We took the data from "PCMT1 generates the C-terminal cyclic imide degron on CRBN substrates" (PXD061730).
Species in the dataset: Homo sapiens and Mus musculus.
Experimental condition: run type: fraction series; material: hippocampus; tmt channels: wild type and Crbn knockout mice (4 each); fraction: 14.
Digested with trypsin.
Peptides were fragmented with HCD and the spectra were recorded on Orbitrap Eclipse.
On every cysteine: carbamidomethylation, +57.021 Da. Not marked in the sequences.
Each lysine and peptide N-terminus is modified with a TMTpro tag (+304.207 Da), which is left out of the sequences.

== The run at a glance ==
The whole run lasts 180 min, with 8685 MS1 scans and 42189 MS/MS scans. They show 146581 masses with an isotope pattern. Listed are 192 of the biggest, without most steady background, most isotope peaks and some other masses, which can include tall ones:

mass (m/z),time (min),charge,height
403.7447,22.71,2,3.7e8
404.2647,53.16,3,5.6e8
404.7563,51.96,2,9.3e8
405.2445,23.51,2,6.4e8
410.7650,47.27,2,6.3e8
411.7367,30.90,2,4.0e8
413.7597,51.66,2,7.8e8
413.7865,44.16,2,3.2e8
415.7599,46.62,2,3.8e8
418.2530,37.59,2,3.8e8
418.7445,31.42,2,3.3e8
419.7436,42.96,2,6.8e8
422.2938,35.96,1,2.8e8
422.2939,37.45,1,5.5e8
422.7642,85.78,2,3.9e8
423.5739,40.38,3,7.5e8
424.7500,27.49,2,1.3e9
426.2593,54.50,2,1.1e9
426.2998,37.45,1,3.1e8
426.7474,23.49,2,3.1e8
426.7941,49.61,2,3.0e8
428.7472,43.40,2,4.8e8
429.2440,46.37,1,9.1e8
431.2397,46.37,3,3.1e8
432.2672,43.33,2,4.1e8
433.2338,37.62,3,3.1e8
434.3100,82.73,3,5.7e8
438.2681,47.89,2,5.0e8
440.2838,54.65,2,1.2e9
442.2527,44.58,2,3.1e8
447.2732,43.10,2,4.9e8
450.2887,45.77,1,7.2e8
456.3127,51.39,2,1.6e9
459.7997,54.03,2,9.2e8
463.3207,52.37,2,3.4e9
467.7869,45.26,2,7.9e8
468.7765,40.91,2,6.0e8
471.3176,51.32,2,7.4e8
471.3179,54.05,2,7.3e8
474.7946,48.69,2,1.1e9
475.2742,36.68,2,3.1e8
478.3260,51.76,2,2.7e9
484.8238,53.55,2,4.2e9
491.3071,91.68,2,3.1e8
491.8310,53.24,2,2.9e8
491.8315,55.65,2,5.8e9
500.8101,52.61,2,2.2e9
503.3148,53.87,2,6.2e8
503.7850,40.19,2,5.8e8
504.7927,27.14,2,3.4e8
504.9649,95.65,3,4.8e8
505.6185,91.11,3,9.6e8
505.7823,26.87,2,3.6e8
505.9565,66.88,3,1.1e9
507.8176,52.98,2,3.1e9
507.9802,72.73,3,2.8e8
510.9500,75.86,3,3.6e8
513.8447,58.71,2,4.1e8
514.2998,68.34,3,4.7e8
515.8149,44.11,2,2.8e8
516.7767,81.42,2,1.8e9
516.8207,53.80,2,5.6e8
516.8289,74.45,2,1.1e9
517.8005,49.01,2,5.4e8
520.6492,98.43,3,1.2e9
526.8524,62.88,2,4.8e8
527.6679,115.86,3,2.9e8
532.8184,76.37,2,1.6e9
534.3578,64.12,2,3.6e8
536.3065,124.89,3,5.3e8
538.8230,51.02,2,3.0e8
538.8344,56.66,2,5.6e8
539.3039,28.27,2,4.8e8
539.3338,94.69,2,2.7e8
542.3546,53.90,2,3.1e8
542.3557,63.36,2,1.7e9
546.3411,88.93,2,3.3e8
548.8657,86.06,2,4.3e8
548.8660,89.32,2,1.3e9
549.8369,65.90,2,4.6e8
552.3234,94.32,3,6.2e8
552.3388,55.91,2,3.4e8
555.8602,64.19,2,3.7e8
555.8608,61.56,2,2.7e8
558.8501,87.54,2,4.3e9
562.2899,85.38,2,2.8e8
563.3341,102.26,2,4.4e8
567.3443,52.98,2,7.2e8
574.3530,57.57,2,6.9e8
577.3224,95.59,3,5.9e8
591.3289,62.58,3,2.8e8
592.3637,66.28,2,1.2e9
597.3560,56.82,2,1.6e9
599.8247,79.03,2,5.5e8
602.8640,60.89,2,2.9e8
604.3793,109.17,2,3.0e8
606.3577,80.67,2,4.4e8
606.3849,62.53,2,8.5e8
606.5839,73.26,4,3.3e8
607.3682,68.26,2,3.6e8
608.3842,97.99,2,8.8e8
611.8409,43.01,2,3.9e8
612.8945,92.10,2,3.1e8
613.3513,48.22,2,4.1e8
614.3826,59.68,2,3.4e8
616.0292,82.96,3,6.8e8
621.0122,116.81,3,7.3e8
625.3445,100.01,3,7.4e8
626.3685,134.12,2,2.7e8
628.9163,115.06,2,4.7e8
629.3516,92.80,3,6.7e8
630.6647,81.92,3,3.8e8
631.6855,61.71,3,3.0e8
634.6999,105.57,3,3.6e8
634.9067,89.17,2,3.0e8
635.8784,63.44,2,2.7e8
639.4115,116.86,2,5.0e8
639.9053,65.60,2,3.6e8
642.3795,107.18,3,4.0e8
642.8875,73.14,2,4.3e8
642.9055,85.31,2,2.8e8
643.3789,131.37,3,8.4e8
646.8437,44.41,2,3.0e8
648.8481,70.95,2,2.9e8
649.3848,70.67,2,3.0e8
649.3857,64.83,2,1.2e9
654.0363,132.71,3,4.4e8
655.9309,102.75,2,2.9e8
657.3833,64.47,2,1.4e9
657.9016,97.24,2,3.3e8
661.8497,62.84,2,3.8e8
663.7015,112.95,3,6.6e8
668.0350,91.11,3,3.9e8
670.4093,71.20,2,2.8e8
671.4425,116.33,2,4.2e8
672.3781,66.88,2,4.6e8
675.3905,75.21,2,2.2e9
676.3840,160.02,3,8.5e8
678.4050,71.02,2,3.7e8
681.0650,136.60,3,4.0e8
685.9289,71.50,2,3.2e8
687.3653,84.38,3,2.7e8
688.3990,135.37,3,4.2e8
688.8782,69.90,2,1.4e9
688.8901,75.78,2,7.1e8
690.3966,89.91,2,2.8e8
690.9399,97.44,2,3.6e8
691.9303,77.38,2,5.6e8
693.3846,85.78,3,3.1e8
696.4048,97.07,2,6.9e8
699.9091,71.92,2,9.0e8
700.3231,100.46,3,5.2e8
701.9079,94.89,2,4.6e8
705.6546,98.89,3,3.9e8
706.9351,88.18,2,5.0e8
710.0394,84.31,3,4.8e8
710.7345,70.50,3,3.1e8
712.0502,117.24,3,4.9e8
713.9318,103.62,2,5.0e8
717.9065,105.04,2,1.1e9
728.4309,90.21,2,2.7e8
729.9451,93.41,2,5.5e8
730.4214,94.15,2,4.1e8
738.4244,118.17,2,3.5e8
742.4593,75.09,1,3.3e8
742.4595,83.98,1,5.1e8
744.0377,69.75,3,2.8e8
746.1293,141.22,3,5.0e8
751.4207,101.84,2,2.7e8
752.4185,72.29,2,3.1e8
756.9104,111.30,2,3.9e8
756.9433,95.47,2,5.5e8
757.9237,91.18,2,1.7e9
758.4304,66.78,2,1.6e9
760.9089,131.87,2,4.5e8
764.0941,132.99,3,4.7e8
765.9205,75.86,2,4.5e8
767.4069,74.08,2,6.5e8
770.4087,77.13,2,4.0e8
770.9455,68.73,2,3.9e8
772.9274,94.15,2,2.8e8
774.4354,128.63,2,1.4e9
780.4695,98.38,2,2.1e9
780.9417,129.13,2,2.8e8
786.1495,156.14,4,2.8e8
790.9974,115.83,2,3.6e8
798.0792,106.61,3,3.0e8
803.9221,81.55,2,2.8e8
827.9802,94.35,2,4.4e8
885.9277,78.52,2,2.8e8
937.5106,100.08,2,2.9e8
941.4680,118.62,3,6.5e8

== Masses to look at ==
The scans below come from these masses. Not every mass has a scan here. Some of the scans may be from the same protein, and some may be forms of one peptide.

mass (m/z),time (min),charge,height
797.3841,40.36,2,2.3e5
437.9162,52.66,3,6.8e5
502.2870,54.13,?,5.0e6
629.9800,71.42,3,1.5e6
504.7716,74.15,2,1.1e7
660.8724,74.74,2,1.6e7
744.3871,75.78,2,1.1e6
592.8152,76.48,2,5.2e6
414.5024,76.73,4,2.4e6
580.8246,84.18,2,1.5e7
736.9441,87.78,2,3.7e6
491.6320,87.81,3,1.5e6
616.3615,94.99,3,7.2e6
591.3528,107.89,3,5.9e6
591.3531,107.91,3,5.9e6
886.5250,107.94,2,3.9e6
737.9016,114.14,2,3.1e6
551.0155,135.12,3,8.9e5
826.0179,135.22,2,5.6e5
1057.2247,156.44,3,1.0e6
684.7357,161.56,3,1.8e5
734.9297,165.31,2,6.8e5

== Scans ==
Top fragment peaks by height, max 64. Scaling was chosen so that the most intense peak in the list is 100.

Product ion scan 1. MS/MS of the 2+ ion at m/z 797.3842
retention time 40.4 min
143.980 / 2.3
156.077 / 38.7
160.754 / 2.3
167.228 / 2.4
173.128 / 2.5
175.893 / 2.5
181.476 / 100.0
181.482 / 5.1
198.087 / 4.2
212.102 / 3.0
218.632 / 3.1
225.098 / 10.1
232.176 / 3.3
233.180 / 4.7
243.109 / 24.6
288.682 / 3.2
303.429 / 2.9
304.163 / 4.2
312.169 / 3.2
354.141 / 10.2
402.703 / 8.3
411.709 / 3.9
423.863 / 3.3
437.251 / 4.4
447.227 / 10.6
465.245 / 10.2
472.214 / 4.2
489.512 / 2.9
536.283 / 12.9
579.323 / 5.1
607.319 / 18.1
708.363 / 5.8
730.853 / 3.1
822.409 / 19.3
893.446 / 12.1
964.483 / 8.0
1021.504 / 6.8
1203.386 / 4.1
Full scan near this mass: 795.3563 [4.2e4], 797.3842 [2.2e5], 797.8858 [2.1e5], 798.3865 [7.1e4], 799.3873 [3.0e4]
Fragment assignments: y1 at 156.077, y2 at 243.109, y4 at 472.214, b1 at 465.245, b2 at 536.283, b3 at 607.319, b4 at 708.363, b5 at 822.409, b6 at 893.446, b7 at 964.483, b8 at 1021.504, y2-18 at 225.098, y3-17 at 354.141, a1 at 437.251, a3 at 579.323
Peptide call: CAATNAAGTTQSH
Match confidence: almost certain
Lower-ranked matches: none

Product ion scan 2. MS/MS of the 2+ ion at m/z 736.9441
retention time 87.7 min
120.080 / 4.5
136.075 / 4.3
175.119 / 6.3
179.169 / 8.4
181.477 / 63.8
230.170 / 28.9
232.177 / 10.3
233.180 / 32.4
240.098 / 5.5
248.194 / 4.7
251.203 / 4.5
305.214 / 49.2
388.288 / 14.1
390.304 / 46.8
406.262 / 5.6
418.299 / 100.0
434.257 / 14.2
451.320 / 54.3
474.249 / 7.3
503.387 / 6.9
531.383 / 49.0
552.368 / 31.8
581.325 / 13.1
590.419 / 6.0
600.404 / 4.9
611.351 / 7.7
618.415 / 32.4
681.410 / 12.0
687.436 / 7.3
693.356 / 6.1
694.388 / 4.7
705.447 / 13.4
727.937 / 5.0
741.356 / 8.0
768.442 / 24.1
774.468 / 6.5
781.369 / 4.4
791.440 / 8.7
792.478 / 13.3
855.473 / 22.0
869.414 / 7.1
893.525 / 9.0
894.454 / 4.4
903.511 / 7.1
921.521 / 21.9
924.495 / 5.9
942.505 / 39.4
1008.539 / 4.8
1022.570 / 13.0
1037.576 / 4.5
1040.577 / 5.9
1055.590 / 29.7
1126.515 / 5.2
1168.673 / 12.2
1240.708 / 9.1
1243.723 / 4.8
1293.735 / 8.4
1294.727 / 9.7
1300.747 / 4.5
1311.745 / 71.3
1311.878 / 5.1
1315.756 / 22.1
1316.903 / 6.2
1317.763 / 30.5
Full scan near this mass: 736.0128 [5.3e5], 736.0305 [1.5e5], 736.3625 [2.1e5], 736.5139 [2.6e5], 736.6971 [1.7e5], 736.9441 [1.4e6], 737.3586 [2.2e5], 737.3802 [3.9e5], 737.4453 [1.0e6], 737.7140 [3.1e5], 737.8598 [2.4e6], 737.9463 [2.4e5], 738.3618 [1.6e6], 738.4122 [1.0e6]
Fragment assignments: y1 at 451.320, y2 at 552.368, y3 at 681.410, y4 at 768.442, y5 at 855.473, y6 at 942.505, y7 at 1055.590, b1 at 418.299, b2 at 531.383, b3 at 618.415, b4 at 705.447, b5 at 792.478, b6 at 921.521, b7 at 1022.570, y6-18 at 924.495, y7-18 at 1037.576, b3-18 at 600.404, b4-18 at 687.436, b5-18 at 774.468, b6-18 at 903.511, a1 at 390.304, a2 at 503.387, a3 at 590.419, a6 at 893.525, parent-18^2 at 727.937, tag ion at 305.214
Peptide call: LLSSSETK
Match confidence: almost certain
Lower-ranked matches: none

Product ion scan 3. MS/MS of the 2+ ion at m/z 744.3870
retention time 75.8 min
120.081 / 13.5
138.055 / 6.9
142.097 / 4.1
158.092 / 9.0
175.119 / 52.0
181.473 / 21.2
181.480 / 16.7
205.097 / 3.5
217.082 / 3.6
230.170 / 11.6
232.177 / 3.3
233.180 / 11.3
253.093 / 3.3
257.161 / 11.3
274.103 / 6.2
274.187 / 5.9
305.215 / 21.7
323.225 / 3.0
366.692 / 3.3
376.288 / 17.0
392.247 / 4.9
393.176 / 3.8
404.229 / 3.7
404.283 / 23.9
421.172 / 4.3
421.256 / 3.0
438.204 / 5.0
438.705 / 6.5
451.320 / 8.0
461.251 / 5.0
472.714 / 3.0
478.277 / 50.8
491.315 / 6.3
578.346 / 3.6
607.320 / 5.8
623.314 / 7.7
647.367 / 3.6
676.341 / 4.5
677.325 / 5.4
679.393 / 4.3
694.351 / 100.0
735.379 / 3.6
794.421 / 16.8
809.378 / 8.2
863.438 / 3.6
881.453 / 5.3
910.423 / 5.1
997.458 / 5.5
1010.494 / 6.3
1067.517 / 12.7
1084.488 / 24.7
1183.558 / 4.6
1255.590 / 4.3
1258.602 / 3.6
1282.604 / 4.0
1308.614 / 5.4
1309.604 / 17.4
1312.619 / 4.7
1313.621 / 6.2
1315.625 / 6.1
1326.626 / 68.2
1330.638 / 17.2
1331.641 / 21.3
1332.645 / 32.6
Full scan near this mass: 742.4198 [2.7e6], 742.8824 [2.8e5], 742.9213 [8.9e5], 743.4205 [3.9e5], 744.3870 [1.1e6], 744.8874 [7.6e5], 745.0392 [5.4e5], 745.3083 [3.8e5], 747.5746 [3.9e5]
Fragment assignments: y1 at 175.119, y2 at 274.187, y3 at 421.256, y4 at 478.277, y5 at 607.320, y6 at 694.351, y7 at 809.378, y8 at 910.423, y9 at 997.458, y10 at 1084.488, b1 at 404.283, b2 at 491.315, b3 at 578.346, b4 at 679.393, b5 at 794.421, b6 at 881.453, b7 at 1010.494, b8 at 1067.517, y1-17 at 158.092, y2-17 at 257.161, y3-17 at 404.229, y4-17 at 461.251, y6-18 at 676.341, y6-17 at 677.325, b6-18 at 863.438, a1 at 376.288, parent-18^2 at 735.379, internal-GF at 205.097, internal-TD at 217.082, internal-SEG at 274.103, internal-SEGF at 421.172, F immonium at 120.081, tag ion at 305.215
Peptide call: VSSTDSEGFVR
Match confidence: almost certain
Lower-ranked matches: none

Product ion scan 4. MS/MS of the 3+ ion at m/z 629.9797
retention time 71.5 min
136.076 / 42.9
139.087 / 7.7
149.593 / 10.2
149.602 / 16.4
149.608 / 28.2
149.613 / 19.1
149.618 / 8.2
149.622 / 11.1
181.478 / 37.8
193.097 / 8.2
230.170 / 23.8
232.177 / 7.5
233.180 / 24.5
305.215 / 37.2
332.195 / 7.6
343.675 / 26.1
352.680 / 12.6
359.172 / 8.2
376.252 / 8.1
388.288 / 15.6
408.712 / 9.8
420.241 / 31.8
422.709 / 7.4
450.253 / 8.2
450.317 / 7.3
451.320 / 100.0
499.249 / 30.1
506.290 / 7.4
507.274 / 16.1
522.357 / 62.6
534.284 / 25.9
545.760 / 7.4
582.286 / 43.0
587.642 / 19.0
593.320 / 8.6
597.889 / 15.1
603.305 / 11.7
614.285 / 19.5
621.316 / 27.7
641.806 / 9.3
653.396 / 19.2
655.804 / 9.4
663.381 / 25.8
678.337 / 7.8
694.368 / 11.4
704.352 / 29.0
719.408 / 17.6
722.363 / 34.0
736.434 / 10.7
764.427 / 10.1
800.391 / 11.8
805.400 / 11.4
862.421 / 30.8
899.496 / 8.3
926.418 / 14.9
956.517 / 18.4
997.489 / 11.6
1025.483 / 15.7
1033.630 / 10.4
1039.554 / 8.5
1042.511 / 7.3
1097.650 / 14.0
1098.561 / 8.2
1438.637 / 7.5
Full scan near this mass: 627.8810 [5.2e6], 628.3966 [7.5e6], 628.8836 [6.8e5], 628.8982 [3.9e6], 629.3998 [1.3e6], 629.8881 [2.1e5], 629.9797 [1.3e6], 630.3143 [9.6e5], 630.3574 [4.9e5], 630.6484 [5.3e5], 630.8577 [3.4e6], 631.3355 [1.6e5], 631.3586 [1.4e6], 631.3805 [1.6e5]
Fragment assignments: no assignments
Peptide call: no reliable match

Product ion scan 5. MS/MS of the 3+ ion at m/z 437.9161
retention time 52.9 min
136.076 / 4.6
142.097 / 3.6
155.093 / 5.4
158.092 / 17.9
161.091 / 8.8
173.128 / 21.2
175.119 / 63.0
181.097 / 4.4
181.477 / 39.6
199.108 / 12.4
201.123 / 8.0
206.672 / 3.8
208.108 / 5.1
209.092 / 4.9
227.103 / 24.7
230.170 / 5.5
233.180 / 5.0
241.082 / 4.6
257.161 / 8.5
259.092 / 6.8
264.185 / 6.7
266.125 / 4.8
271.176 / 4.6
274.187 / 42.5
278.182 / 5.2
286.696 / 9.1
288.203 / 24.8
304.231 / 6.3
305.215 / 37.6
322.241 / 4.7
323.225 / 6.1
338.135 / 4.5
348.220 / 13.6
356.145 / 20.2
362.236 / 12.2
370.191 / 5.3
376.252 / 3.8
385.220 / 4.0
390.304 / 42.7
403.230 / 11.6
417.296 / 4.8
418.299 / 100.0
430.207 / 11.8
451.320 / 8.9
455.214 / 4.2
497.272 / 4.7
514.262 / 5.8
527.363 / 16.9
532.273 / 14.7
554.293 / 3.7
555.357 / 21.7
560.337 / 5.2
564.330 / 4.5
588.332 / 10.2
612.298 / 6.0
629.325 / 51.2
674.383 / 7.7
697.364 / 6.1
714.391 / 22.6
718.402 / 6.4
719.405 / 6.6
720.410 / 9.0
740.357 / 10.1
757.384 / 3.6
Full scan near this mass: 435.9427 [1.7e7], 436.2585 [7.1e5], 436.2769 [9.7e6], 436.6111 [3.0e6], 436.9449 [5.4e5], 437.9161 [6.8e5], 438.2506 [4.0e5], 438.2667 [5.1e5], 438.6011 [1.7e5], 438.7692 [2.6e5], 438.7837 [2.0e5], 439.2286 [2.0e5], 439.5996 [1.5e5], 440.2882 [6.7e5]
Fragment assignments: y1 at 175.119, y2 at 274.187, y3 at 403.230, y4 at 532.273, y5 at 629.325, y6 at 757.384, b1 at 418.299, b2 at 555.357, b2^2 at 278.182, y1-17 at 158.092, y2-17 at 257.161, y3-18 at 385.220, y4-18 at 514.262, y5-17 at 612.298, y6-17 at 740.357, y6-18^2 at 370.191, a1 at 390.304, a2 at 527.363, internal-PE-28 at 199.108, internal-PE-18 at 209.092, internal-PE at 227.103, internal-EE-18 at 241.082, internal-EE at 259.092, internal-HQ at 266.125, internal-PEE-18 at 338.135, internal-PEE at 356.145, internal-PEEV at 455.214, tag ion at 305.215
Peptide call: LHQPEEVR
Match confidence: almost certain
Lower-ranked matches: none

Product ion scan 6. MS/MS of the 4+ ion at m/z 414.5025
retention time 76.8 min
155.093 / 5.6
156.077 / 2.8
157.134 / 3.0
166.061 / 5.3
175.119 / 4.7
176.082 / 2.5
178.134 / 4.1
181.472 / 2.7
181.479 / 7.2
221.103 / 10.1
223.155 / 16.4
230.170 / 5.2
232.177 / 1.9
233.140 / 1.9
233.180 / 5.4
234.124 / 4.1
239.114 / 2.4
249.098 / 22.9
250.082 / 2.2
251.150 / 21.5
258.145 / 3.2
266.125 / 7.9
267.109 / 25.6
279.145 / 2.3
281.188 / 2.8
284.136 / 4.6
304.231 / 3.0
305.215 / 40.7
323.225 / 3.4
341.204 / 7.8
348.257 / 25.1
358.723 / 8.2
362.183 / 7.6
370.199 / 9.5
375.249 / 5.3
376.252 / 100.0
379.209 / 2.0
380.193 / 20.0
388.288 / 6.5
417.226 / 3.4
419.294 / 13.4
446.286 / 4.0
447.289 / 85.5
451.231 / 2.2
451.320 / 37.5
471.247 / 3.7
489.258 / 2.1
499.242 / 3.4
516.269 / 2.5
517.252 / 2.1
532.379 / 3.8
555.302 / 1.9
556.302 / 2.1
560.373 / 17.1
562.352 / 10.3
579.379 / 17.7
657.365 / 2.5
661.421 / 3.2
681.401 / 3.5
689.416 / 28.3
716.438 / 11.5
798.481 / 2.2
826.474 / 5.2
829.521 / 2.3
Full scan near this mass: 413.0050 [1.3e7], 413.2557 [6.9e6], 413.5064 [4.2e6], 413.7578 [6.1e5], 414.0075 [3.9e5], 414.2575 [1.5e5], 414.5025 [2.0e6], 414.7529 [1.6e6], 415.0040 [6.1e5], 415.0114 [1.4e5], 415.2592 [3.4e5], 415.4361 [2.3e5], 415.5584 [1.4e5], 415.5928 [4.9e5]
Fragment assignments: y1 at 451.320, y2 at 579.379, y3 at 716.438, y3^2 at 358.723, y4 at 829.521, b1 at 376.252, b2 at 447.289, b3 at 560.373, b4 at 689.416, b5 at 826.474, y2-17 at 562.352, a1 at 348.257, a2 at 419.294, a3 at 532.379, a4 at 661.421, a5 at 798.481, internal-HL-28 at 223.155, internal-EH-28 at 239.114, internal-EH-18 at 249.098, internal-HL at 251.150, internal-HQ at 266.125, internal-EH at 267.109, internal-IEH-18 at 362.183, internal-LHQ at 379.209, internal-IEH at 380.193, internal-AIEH at 451.231, internal-HLHQ at 516.269, internal-EHLH at 517.252, tag ion at 305.215
Peptide call: AAIEHLHQK
Match confidence: almost certain
Lower-ranked matches: none

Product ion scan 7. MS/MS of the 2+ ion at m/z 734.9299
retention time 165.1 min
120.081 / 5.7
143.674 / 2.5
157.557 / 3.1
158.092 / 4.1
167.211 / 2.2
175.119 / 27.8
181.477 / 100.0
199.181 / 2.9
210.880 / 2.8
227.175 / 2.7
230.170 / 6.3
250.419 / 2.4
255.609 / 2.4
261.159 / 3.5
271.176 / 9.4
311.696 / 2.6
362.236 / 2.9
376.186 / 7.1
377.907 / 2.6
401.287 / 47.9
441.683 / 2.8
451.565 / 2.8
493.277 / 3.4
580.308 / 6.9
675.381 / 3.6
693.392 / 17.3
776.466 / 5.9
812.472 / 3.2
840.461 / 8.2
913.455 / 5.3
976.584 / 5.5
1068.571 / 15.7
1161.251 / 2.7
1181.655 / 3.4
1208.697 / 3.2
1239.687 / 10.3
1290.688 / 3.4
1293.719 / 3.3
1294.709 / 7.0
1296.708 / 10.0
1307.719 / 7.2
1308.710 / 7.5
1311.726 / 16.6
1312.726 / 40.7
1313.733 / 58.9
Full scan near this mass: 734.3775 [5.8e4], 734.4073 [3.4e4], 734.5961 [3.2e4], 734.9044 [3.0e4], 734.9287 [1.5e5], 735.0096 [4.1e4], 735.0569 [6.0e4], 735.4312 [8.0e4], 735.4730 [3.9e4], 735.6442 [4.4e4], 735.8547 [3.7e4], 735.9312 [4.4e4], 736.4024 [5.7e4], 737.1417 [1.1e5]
Fragment assignments: y1 at 175.119, y3 at 401.287, y6 at 776.466, y8 at 976.584, b1 at 362.236, b2 at 493.277, b3 at 580.308, b4 at 693.392, b5 at 840.461, b7 at 1068.571, b8 at 1181.655, y1-17 at 158.092, y2-17 at 271.176, b4-18 at 675.381, internal-FLD at 376.186, F immonium at 120.081
Peptide call: GMSIFLDILR
Match confidence: almost certain
Lower-ranked matches: none

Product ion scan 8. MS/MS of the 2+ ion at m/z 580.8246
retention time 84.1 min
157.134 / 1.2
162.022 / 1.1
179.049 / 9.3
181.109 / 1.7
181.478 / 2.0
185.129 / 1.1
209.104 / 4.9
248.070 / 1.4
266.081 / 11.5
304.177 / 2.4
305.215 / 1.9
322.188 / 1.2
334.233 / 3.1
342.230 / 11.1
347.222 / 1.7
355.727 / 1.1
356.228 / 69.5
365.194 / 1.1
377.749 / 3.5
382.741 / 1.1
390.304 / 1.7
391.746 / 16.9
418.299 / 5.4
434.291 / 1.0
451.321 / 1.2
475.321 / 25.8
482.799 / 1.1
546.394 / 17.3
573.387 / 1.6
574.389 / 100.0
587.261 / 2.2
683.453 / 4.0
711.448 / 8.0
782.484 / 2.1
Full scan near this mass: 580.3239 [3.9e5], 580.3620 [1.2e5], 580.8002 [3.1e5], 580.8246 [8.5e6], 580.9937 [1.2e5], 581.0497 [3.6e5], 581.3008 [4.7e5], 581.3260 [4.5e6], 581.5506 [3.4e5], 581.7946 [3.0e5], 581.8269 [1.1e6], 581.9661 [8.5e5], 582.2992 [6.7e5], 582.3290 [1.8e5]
Fragment assignments: y1 at 179.049, y2 at 266.081, y5 at 587.261, b1 at 418.299, b2 at 475.321, b3 at 574.389, b4 at 711.448, b4^2 at 356.228, b5 at 782.484, b5^2 at 391.746, y2-18 at 248.070, b4-18^2 at 347.222, b5-18^2 at 382.741, b7-18^2 at 482.799, a1 at 390.304, a3 at 546.394, a4 at 683.453, internal-AL-28 at 157.134, internal-HA-28 at 181.109, internal-AL at 185.129, internal-HA at 209.104, internal-HAL at 322.188, internal-GVHA at 365.194, tag ion at 305.215
Peptide call: LGVHALSC
Match confidence: almost certain
Lower-ranked matches: none

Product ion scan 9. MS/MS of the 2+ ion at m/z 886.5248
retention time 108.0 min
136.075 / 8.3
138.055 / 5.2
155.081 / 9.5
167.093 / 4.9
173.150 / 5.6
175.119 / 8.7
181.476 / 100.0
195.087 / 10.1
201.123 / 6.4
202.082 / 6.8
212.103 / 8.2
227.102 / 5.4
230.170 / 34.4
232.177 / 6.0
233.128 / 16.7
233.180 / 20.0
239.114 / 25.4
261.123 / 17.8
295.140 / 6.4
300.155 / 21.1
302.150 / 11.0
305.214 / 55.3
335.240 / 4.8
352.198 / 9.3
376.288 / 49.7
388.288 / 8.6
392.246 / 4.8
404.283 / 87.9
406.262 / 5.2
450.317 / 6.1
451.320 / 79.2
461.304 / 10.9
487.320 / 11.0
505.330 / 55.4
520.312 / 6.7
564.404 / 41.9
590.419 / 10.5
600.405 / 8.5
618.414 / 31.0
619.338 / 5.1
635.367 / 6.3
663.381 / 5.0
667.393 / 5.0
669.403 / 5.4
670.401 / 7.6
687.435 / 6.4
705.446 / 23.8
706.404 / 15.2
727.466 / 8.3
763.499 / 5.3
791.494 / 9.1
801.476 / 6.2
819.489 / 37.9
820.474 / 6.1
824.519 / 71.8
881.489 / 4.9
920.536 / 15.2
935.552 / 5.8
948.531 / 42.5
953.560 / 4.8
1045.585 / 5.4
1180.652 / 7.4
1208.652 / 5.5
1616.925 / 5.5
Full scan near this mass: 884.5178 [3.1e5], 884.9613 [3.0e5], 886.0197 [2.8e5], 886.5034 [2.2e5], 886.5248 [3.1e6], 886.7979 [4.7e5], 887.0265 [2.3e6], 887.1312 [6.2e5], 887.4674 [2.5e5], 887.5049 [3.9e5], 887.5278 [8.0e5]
Fragment assignments: y1 at 451.320, y2 at 564.404, y3 at 727.466, y4 at 824.519, y5 at 953.560, b1 at 404.283, b2 at 505.330, b3 at 618.414, b4 at 705.446, b5 at 819.489, b6 at 948.531, b7 at 1045.585, b8 at 1208.652, b2-18 at 487.320, b3-18 at 600.405, b4-18 at 687.435, b5-18 at 801.476, a1 at 376.288, a3 at 590.419, a5 at 791.494, a6 at 920.536, a8 at 1180.652, internal-LS at 201.123, internal-SN at 202.082, internal-Q(+0.98)P at 227.102, internal-PY-28 at 233.128, internal-PY at 261.123, Y immonium at 136.075, tag ion at 305.214
Peptide call: VTLSNQ(+0.98)PYIK
Match confidence: almost certain
Lower-ranked matches: none

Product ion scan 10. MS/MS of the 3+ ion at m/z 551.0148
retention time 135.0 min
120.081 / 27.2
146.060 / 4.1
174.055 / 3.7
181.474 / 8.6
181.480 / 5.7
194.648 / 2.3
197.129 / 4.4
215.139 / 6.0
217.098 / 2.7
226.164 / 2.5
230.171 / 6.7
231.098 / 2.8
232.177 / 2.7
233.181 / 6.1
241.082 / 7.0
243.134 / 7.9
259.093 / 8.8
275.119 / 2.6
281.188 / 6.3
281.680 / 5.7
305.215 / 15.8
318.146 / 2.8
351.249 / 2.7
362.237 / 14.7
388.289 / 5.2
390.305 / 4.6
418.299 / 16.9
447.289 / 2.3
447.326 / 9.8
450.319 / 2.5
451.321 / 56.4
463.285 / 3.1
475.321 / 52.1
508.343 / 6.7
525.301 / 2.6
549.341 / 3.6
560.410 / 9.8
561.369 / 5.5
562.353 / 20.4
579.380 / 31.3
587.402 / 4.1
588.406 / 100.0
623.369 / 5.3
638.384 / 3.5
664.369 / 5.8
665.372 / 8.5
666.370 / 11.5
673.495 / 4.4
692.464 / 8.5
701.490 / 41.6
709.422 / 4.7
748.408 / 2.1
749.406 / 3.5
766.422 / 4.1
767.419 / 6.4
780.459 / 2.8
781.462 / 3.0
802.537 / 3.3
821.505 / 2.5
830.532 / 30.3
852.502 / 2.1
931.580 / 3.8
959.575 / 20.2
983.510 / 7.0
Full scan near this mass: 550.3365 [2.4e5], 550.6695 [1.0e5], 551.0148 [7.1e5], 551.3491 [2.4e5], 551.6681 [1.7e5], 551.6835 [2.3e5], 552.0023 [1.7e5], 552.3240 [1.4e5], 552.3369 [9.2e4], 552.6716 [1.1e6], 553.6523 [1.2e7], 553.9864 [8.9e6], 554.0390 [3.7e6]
Fragment assignments: y1 at 451.321, y1^2 at 226.164, y2 at 579.380, y3 at 692.464, y4 at 821.505, b1 at 362.237, b2 at 475.321, b3 at 588.406, b4 at 701.490, b5 at 830.532, b6 at 959.575, y2-18 at 561.369, y2-17 at 562.353, y2-17^2 at 281.680, a2 at 447.326, a3 at 560.410, a4 at 673.495, a5 at 802.537, a6 at 931.580, internal-LE-28 at 215.139, internal-EE-28 at 231.098, internal-EE-18 at 241.082, internal-LE at 243.134, internal-EE at 259.093, tag ion at 305.215
Peptide call: GLLLEELQK
Match confidence: almost certain
Lower-ranked matches: none

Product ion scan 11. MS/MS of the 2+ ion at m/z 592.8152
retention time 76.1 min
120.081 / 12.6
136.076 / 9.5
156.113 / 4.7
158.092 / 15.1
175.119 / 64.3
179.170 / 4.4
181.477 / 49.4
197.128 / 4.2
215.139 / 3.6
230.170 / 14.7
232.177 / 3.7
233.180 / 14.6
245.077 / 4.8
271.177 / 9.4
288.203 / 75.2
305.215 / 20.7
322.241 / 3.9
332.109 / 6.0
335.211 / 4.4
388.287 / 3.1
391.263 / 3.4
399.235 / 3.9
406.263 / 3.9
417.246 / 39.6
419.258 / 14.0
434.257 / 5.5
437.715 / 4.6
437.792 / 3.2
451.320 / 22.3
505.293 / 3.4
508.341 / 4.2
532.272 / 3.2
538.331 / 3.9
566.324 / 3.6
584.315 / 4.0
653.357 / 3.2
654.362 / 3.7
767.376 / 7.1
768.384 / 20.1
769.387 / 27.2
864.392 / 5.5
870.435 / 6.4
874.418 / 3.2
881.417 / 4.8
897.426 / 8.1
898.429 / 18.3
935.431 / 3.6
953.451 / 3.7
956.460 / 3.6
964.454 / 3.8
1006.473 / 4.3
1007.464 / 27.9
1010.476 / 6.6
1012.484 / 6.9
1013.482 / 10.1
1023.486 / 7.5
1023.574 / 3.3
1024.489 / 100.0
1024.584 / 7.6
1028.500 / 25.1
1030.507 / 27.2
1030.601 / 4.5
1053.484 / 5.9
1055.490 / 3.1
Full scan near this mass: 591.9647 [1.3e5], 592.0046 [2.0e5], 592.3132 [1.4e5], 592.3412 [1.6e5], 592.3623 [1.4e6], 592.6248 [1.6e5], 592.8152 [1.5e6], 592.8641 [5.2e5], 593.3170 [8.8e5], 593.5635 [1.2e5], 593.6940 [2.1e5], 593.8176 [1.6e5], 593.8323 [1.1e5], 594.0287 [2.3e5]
Fragment assignments: y1 at 175.119, y2 at 288.203, y3 at 417.246, y4 at 532.272, b1 at 419.258, b2 at 566.324, b3 at 653.357, b4 at 768.384, b5 at 897.426, y1-17 at 158.092, y2-17 at 271.177, y3-18 at 399.235, a1 at 391.263, a2 at 538.331, internal-SDE at 332.109, F immonium at 120.081, tag ion at 305.215
Peptide call: NFSDEIR
Match confidence: almost certain
Lower-ranked matches: none

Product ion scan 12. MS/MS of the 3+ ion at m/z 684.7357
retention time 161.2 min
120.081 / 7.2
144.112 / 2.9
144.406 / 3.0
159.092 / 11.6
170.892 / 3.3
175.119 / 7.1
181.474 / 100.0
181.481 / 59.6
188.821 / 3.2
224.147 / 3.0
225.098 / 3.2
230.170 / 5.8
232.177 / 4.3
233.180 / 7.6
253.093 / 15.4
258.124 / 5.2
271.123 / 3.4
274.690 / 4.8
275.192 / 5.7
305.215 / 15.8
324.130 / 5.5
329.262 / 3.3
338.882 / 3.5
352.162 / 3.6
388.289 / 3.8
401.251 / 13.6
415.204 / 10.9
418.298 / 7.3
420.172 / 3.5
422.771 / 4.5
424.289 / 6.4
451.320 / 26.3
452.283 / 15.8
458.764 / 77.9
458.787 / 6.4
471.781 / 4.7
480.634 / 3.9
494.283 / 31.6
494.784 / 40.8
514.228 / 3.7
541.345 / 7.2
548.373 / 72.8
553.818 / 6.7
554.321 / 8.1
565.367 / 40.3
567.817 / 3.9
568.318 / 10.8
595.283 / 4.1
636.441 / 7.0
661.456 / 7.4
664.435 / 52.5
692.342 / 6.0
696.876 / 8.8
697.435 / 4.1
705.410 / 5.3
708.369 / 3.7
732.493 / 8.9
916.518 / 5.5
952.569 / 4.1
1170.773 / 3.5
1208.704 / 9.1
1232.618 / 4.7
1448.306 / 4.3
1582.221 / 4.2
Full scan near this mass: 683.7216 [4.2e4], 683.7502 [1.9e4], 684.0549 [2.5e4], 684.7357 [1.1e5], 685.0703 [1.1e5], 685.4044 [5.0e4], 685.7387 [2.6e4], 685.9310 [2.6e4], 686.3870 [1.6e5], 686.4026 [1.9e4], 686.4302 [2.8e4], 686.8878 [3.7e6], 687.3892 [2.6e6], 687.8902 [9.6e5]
Fragment assignments: y1 at 451.320, y2 at 548.373, y2^2 at 274.690, y3 at 661.456, y4 at 732.493, b1 at 452.283, b2 at 565.367, b3 at 664.435, b4^2 at 401.251, b5 at 916.518, b5^2 at 458.764, b6^2 at 494.283, b7^2 at 567.817, a1 at 424.289, a3 at 636.441, internal-HD-28 at 225.098, internal-HD at 253.093, internal-WA at 258.124, internal-HDA at 324.130, internal-VHD at 352.162, F immonium at 120.081, W immonium at 159.092, tag ion at 305.215
Peptide call: FLVHDAFWALPK
Match confidence: almost certain
Lower-ranked matches: none

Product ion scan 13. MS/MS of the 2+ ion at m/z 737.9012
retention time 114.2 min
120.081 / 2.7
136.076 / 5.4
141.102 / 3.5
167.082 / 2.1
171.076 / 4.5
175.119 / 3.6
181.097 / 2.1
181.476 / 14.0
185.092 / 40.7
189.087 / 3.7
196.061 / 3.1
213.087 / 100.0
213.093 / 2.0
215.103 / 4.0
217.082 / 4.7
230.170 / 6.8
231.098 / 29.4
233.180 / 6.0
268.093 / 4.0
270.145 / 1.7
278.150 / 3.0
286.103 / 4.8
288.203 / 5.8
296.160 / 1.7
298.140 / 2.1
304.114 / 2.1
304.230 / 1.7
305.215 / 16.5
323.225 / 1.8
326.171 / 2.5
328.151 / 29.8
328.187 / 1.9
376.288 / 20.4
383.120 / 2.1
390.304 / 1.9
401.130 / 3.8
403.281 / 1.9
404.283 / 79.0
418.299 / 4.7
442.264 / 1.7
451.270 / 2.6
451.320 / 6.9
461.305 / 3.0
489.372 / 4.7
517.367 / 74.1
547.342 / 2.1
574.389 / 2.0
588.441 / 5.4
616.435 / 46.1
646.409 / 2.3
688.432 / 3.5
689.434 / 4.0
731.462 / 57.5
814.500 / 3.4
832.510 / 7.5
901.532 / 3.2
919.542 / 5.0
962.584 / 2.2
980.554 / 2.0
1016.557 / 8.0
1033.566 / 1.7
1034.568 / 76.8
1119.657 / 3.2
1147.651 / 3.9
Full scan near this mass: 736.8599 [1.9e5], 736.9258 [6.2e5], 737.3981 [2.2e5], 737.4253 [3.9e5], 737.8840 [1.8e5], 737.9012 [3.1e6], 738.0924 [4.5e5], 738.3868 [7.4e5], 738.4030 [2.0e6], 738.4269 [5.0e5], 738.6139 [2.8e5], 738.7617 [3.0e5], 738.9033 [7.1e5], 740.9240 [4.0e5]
Fragment assignments: y2 at 231.098, y3 at 328.151, b1 at 404.283, b2 at 517.367, b3 at 616.435, b4 at 731.462, b5 at 832.510, b6 at 919.542, b7 at 1034.568, b8 at 1147.651, y2-18 at 213.087, b5-18 at 814.500, b6-18 at 901.532, b7-18 at 1016.557, a1 at 376.288, a2 at 489.372, a3 at 588.441, a8 at 1119.657, internal-TS-18 at 171.076, internal-TS at 189.087, internal-VD at 215.103, internal-DT at 217.082, internal-DTS-18 at 286.103, internal-DTS at 304.114, internal-DLP at 326.171, internal-IVD at 328.187, tag ion at 305.215
Peptide call: VIVDTSDLPDP
Match confidence: almost certain
Lower-ranked matches: none

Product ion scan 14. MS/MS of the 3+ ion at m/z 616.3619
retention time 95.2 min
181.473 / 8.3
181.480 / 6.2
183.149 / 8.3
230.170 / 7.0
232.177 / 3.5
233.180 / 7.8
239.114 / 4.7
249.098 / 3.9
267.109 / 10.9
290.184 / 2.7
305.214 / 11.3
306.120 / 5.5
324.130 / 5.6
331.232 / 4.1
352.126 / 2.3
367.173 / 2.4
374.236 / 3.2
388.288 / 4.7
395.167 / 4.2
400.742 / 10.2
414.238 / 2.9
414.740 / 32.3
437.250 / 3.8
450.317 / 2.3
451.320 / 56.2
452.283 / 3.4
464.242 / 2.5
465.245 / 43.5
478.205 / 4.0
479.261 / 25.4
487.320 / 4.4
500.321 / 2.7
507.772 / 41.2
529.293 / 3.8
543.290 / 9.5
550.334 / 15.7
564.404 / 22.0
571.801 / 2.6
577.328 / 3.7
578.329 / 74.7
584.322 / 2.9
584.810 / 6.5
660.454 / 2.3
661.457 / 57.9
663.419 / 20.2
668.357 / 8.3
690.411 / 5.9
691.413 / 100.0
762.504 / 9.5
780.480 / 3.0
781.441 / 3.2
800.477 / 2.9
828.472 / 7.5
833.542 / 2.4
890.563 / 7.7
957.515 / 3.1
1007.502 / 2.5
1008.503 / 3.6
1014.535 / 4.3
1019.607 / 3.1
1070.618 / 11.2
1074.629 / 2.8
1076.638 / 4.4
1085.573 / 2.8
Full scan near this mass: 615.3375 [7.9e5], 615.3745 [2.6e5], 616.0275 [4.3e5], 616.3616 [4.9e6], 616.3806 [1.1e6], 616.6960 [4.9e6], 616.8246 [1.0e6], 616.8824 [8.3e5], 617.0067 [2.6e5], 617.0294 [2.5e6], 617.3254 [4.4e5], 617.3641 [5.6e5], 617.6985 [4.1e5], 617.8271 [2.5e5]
Fragment assignments: y1 at 451.320, y2 at 564.404, y3 at 661.457, y3^2 at 331.232, y4 at 762.504, y5 at 833.542, y6 at 890.563, y7 at 1019.607, b1 at 465.245, b2 at 578.329, b3 at 691.413, b4 at 828.472, b4^2 at 414.740, b5 at 957.515, b5^2 at 479.261, b6 at 1014.535, b6^2 at 507.772, b7 at 1085.573, b7^2 at 543.290, b8-18^2 at 584.810, a1 at 437.250, a2 at 550.334, a3 at 663.419, a4 at 800.477, internal-HE-28 at 239.114, internal-HE-18 at 249.098, internal-HE at 267.109, internal-HEG-18 at 306.120, internal-HEG at 324.130, internal-HEGA at 395.167, tag ion at 305.214
Peptide call: CLIHEGATPIK
Match confidence: almost certain
Lower-ranked matches: none

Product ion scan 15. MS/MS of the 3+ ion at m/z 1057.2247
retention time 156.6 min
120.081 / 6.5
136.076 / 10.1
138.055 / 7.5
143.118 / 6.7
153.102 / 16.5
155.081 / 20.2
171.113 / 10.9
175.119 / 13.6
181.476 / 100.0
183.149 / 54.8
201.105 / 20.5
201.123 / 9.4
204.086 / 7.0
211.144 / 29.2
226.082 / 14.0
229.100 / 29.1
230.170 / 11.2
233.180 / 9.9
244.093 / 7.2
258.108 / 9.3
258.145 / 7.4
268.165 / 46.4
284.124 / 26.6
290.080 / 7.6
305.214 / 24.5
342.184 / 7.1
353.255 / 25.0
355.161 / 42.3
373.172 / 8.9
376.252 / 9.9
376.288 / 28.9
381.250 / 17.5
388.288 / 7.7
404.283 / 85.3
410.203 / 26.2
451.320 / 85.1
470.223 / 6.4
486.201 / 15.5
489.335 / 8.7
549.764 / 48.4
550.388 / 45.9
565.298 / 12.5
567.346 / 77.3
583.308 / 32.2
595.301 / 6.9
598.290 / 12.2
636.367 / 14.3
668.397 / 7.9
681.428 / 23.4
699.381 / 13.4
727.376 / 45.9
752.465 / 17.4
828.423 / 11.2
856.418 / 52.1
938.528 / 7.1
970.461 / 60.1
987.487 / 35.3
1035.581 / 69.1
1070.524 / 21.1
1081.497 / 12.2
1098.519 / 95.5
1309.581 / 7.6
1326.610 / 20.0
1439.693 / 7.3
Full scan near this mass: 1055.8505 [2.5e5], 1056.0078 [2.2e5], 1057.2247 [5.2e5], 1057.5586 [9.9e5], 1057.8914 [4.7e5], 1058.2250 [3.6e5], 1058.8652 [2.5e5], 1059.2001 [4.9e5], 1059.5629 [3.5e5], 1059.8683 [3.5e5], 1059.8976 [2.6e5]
Fragment assignments: y1 at 451.320, y2 at 550.388, y3 at 681.428, y4 at 752.465, y6 at 938.528, y7 at 1035.581, b1 at 404.283, b2 at 567.346, b3 at 727.376, b4 at 856.418, b5 at 970.461, b6 at 1098.519, b8 at 1326.610, b9 at 1439.693, b6-17 at 1081.497, b8-17 at 1309.581, a1 at 376.288, a3 at 699.381, a4 at 828.423, a6 at 1070.524, internal-IG-28 at 143.118, internal-PG at 155.081, internal-IG at 171.113, internal-LP-28 at 183.149, internal-PM-28 at 201.105, internal-LS at 201.123, internal-LP at 211.144, internal-EN-18 at 226.082, internal-PM at 229.100, internal-EN at 244.093, internal-GEA at 258.108, internal-GLS at 258.145, internal-PIG at 268.165, internal-PGE at 284.124, internal-CE at 290.080, internal-PML at 342.184, internal-PGEA at 355.161, internal-GLSD at 373.172, internal-LPIG at 381.250, internal-PGEAM at 486.201, internal-PIGLSD at 583.308, Y immonium at 136.076, tag ion at 305.214
Peptide call: VYCENQPMLPIGLSDIPGEAMVK
Match confidence: almost certain
Lower-ranked matches: none

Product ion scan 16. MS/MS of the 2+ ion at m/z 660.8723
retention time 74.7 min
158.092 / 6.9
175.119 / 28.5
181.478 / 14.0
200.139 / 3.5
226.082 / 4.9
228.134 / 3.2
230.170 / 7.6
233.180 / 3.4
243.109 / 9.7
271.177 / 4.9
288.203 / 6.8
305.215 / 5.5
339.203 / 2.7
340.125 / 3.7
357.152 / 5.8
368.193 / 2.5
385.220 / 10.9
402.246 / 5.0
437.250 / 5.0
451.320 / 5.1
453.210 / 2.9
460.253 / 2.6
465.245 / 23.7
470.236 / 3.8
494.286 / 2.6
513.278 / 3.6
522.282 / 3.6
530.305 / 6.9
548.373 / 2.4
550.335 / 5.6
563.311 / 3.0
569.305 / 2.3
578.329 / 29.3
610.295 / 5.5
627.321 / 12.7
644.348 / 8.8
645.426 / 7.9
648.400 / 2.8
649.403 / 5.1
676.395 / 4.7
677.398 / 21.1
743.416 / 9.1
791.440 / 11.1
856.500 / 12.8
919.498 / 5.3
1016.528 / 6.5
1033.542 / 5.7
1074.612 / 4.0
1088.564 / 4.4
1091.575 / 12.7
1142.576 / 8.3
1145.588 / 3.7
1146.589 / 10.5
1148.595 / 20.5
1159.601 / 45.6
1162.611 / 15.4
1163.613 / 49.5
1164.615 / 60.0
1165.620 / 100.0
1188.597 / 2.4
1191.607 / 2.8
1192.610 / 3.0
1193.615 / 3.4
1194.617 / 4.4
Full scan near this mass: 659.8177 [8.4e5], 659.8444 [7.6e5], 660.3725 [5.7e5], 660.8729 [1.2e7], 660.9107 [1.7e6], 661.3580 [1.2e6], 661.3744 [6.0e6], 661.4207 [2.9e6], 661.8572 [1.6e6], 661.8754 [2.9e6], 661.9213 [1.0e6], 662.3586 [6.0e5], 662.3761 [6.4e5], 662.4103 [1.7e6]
Fragment assignments: y1 at 175.119, y2 at 288.203, y3 at 402.246, y4 at 530.305, y5 at 644.348, y6 at 743.416, y7 at 856.500, b1 at 465.245, b2 at 578.329, b3 at 677.398, b4 at 791.440, b5 at 919.498, b6 at 1033.542, y1-17 at 158.092, y2-17 at 271.177, y3-17 at 385.220, y4-17 at 513.278, y5-17 at 627.321, a1 at 437.250, a2 at 550.335, a3 at 649.403, internal-NQN at 357.152, internal-NQNL at 470.236, tag ion at 305.215
Peptide call: CLVNQNLR
Match confidence: almost certain
Lower-ranked matches: none

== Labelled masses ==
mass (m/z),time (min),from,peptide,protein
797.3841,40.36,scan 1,CAATNAAGTTQSH,Hspg2
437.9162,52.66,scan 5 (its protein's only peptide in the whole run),LHQPEEVR,Entpd5 (rests on one peptide)
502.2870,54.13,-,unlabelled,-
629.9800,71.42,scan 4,unlabelled,-
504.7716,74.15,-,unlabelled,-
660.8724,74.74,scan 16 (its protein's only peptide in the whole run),CLVNQNLR,Thy1 (rests on one peptide)
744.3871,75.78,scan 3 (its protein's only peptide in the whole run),VSSTDSEGFVR,Urgcp (rests on one peptide)
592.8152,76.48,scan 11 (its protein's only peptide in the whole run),NFSDEIR,Nup93 (rests on one peptide)
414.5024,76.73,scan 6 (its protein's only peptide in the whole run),AAIEHLHQK,Tmcc2 (rests on one peptide)
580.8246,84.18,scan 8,LGVHALSC,Ldha
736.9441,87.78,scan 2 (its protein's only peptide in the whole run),LLSSSETK,Mta1 (rests on one peptide)
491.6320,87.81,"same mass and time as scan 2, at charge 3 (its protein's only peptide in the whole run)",LLSSSETK,Mta1 (rests on one peptide)
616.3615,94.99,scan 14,CLIHEGATPIK,a variant or close relative of Hspg2
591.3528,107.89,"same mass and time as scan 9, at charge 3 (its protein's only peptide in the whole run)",VTLSNQ(+0.98)PYIK,Thy1 (rests on one peptide)
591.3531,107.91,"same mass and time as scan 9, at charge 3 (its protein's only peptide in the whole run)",VTLSNQ(+0.98)PYIK,Thy1 (rests on one peptide)
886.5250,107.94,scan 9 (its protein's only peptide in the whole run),VTLSNQ(+0.98)PYIK,Thy1 (rests on one peptide)
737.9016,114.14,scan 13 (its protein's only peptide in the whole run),VIVDTSDLPDP,Traf3 (rests on one peptide)
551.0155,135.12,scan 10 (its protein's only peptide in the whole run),GLLLEELQK,Nsun6 (rests on one peptide)
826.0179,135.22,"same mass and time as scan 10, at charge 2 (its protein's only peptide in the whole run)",GLLLEELQK,Nsun6 (rests on one peptide)
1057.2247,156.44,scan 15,VYCENQPMLPIGLSDIPGEAMVK,Csnk2b
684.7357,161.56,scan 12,FLVHDAFWALPK,Hspg2
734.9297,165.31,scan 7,GMSIFLDILR,Necab1

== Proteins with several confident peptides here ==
- Scans 1, 12 and 14: 3 peptides of Basement membrane-specific heparan sulfate proteoglycan core protein (Hspg2, Q05793) or of its close relatives.
- Scans 9 and 16: 2 peptides of Thy-1 membrane glycoprotein (Thy1, P01831). These scans cover residues 28-35 and 79-88 of its 162 residues.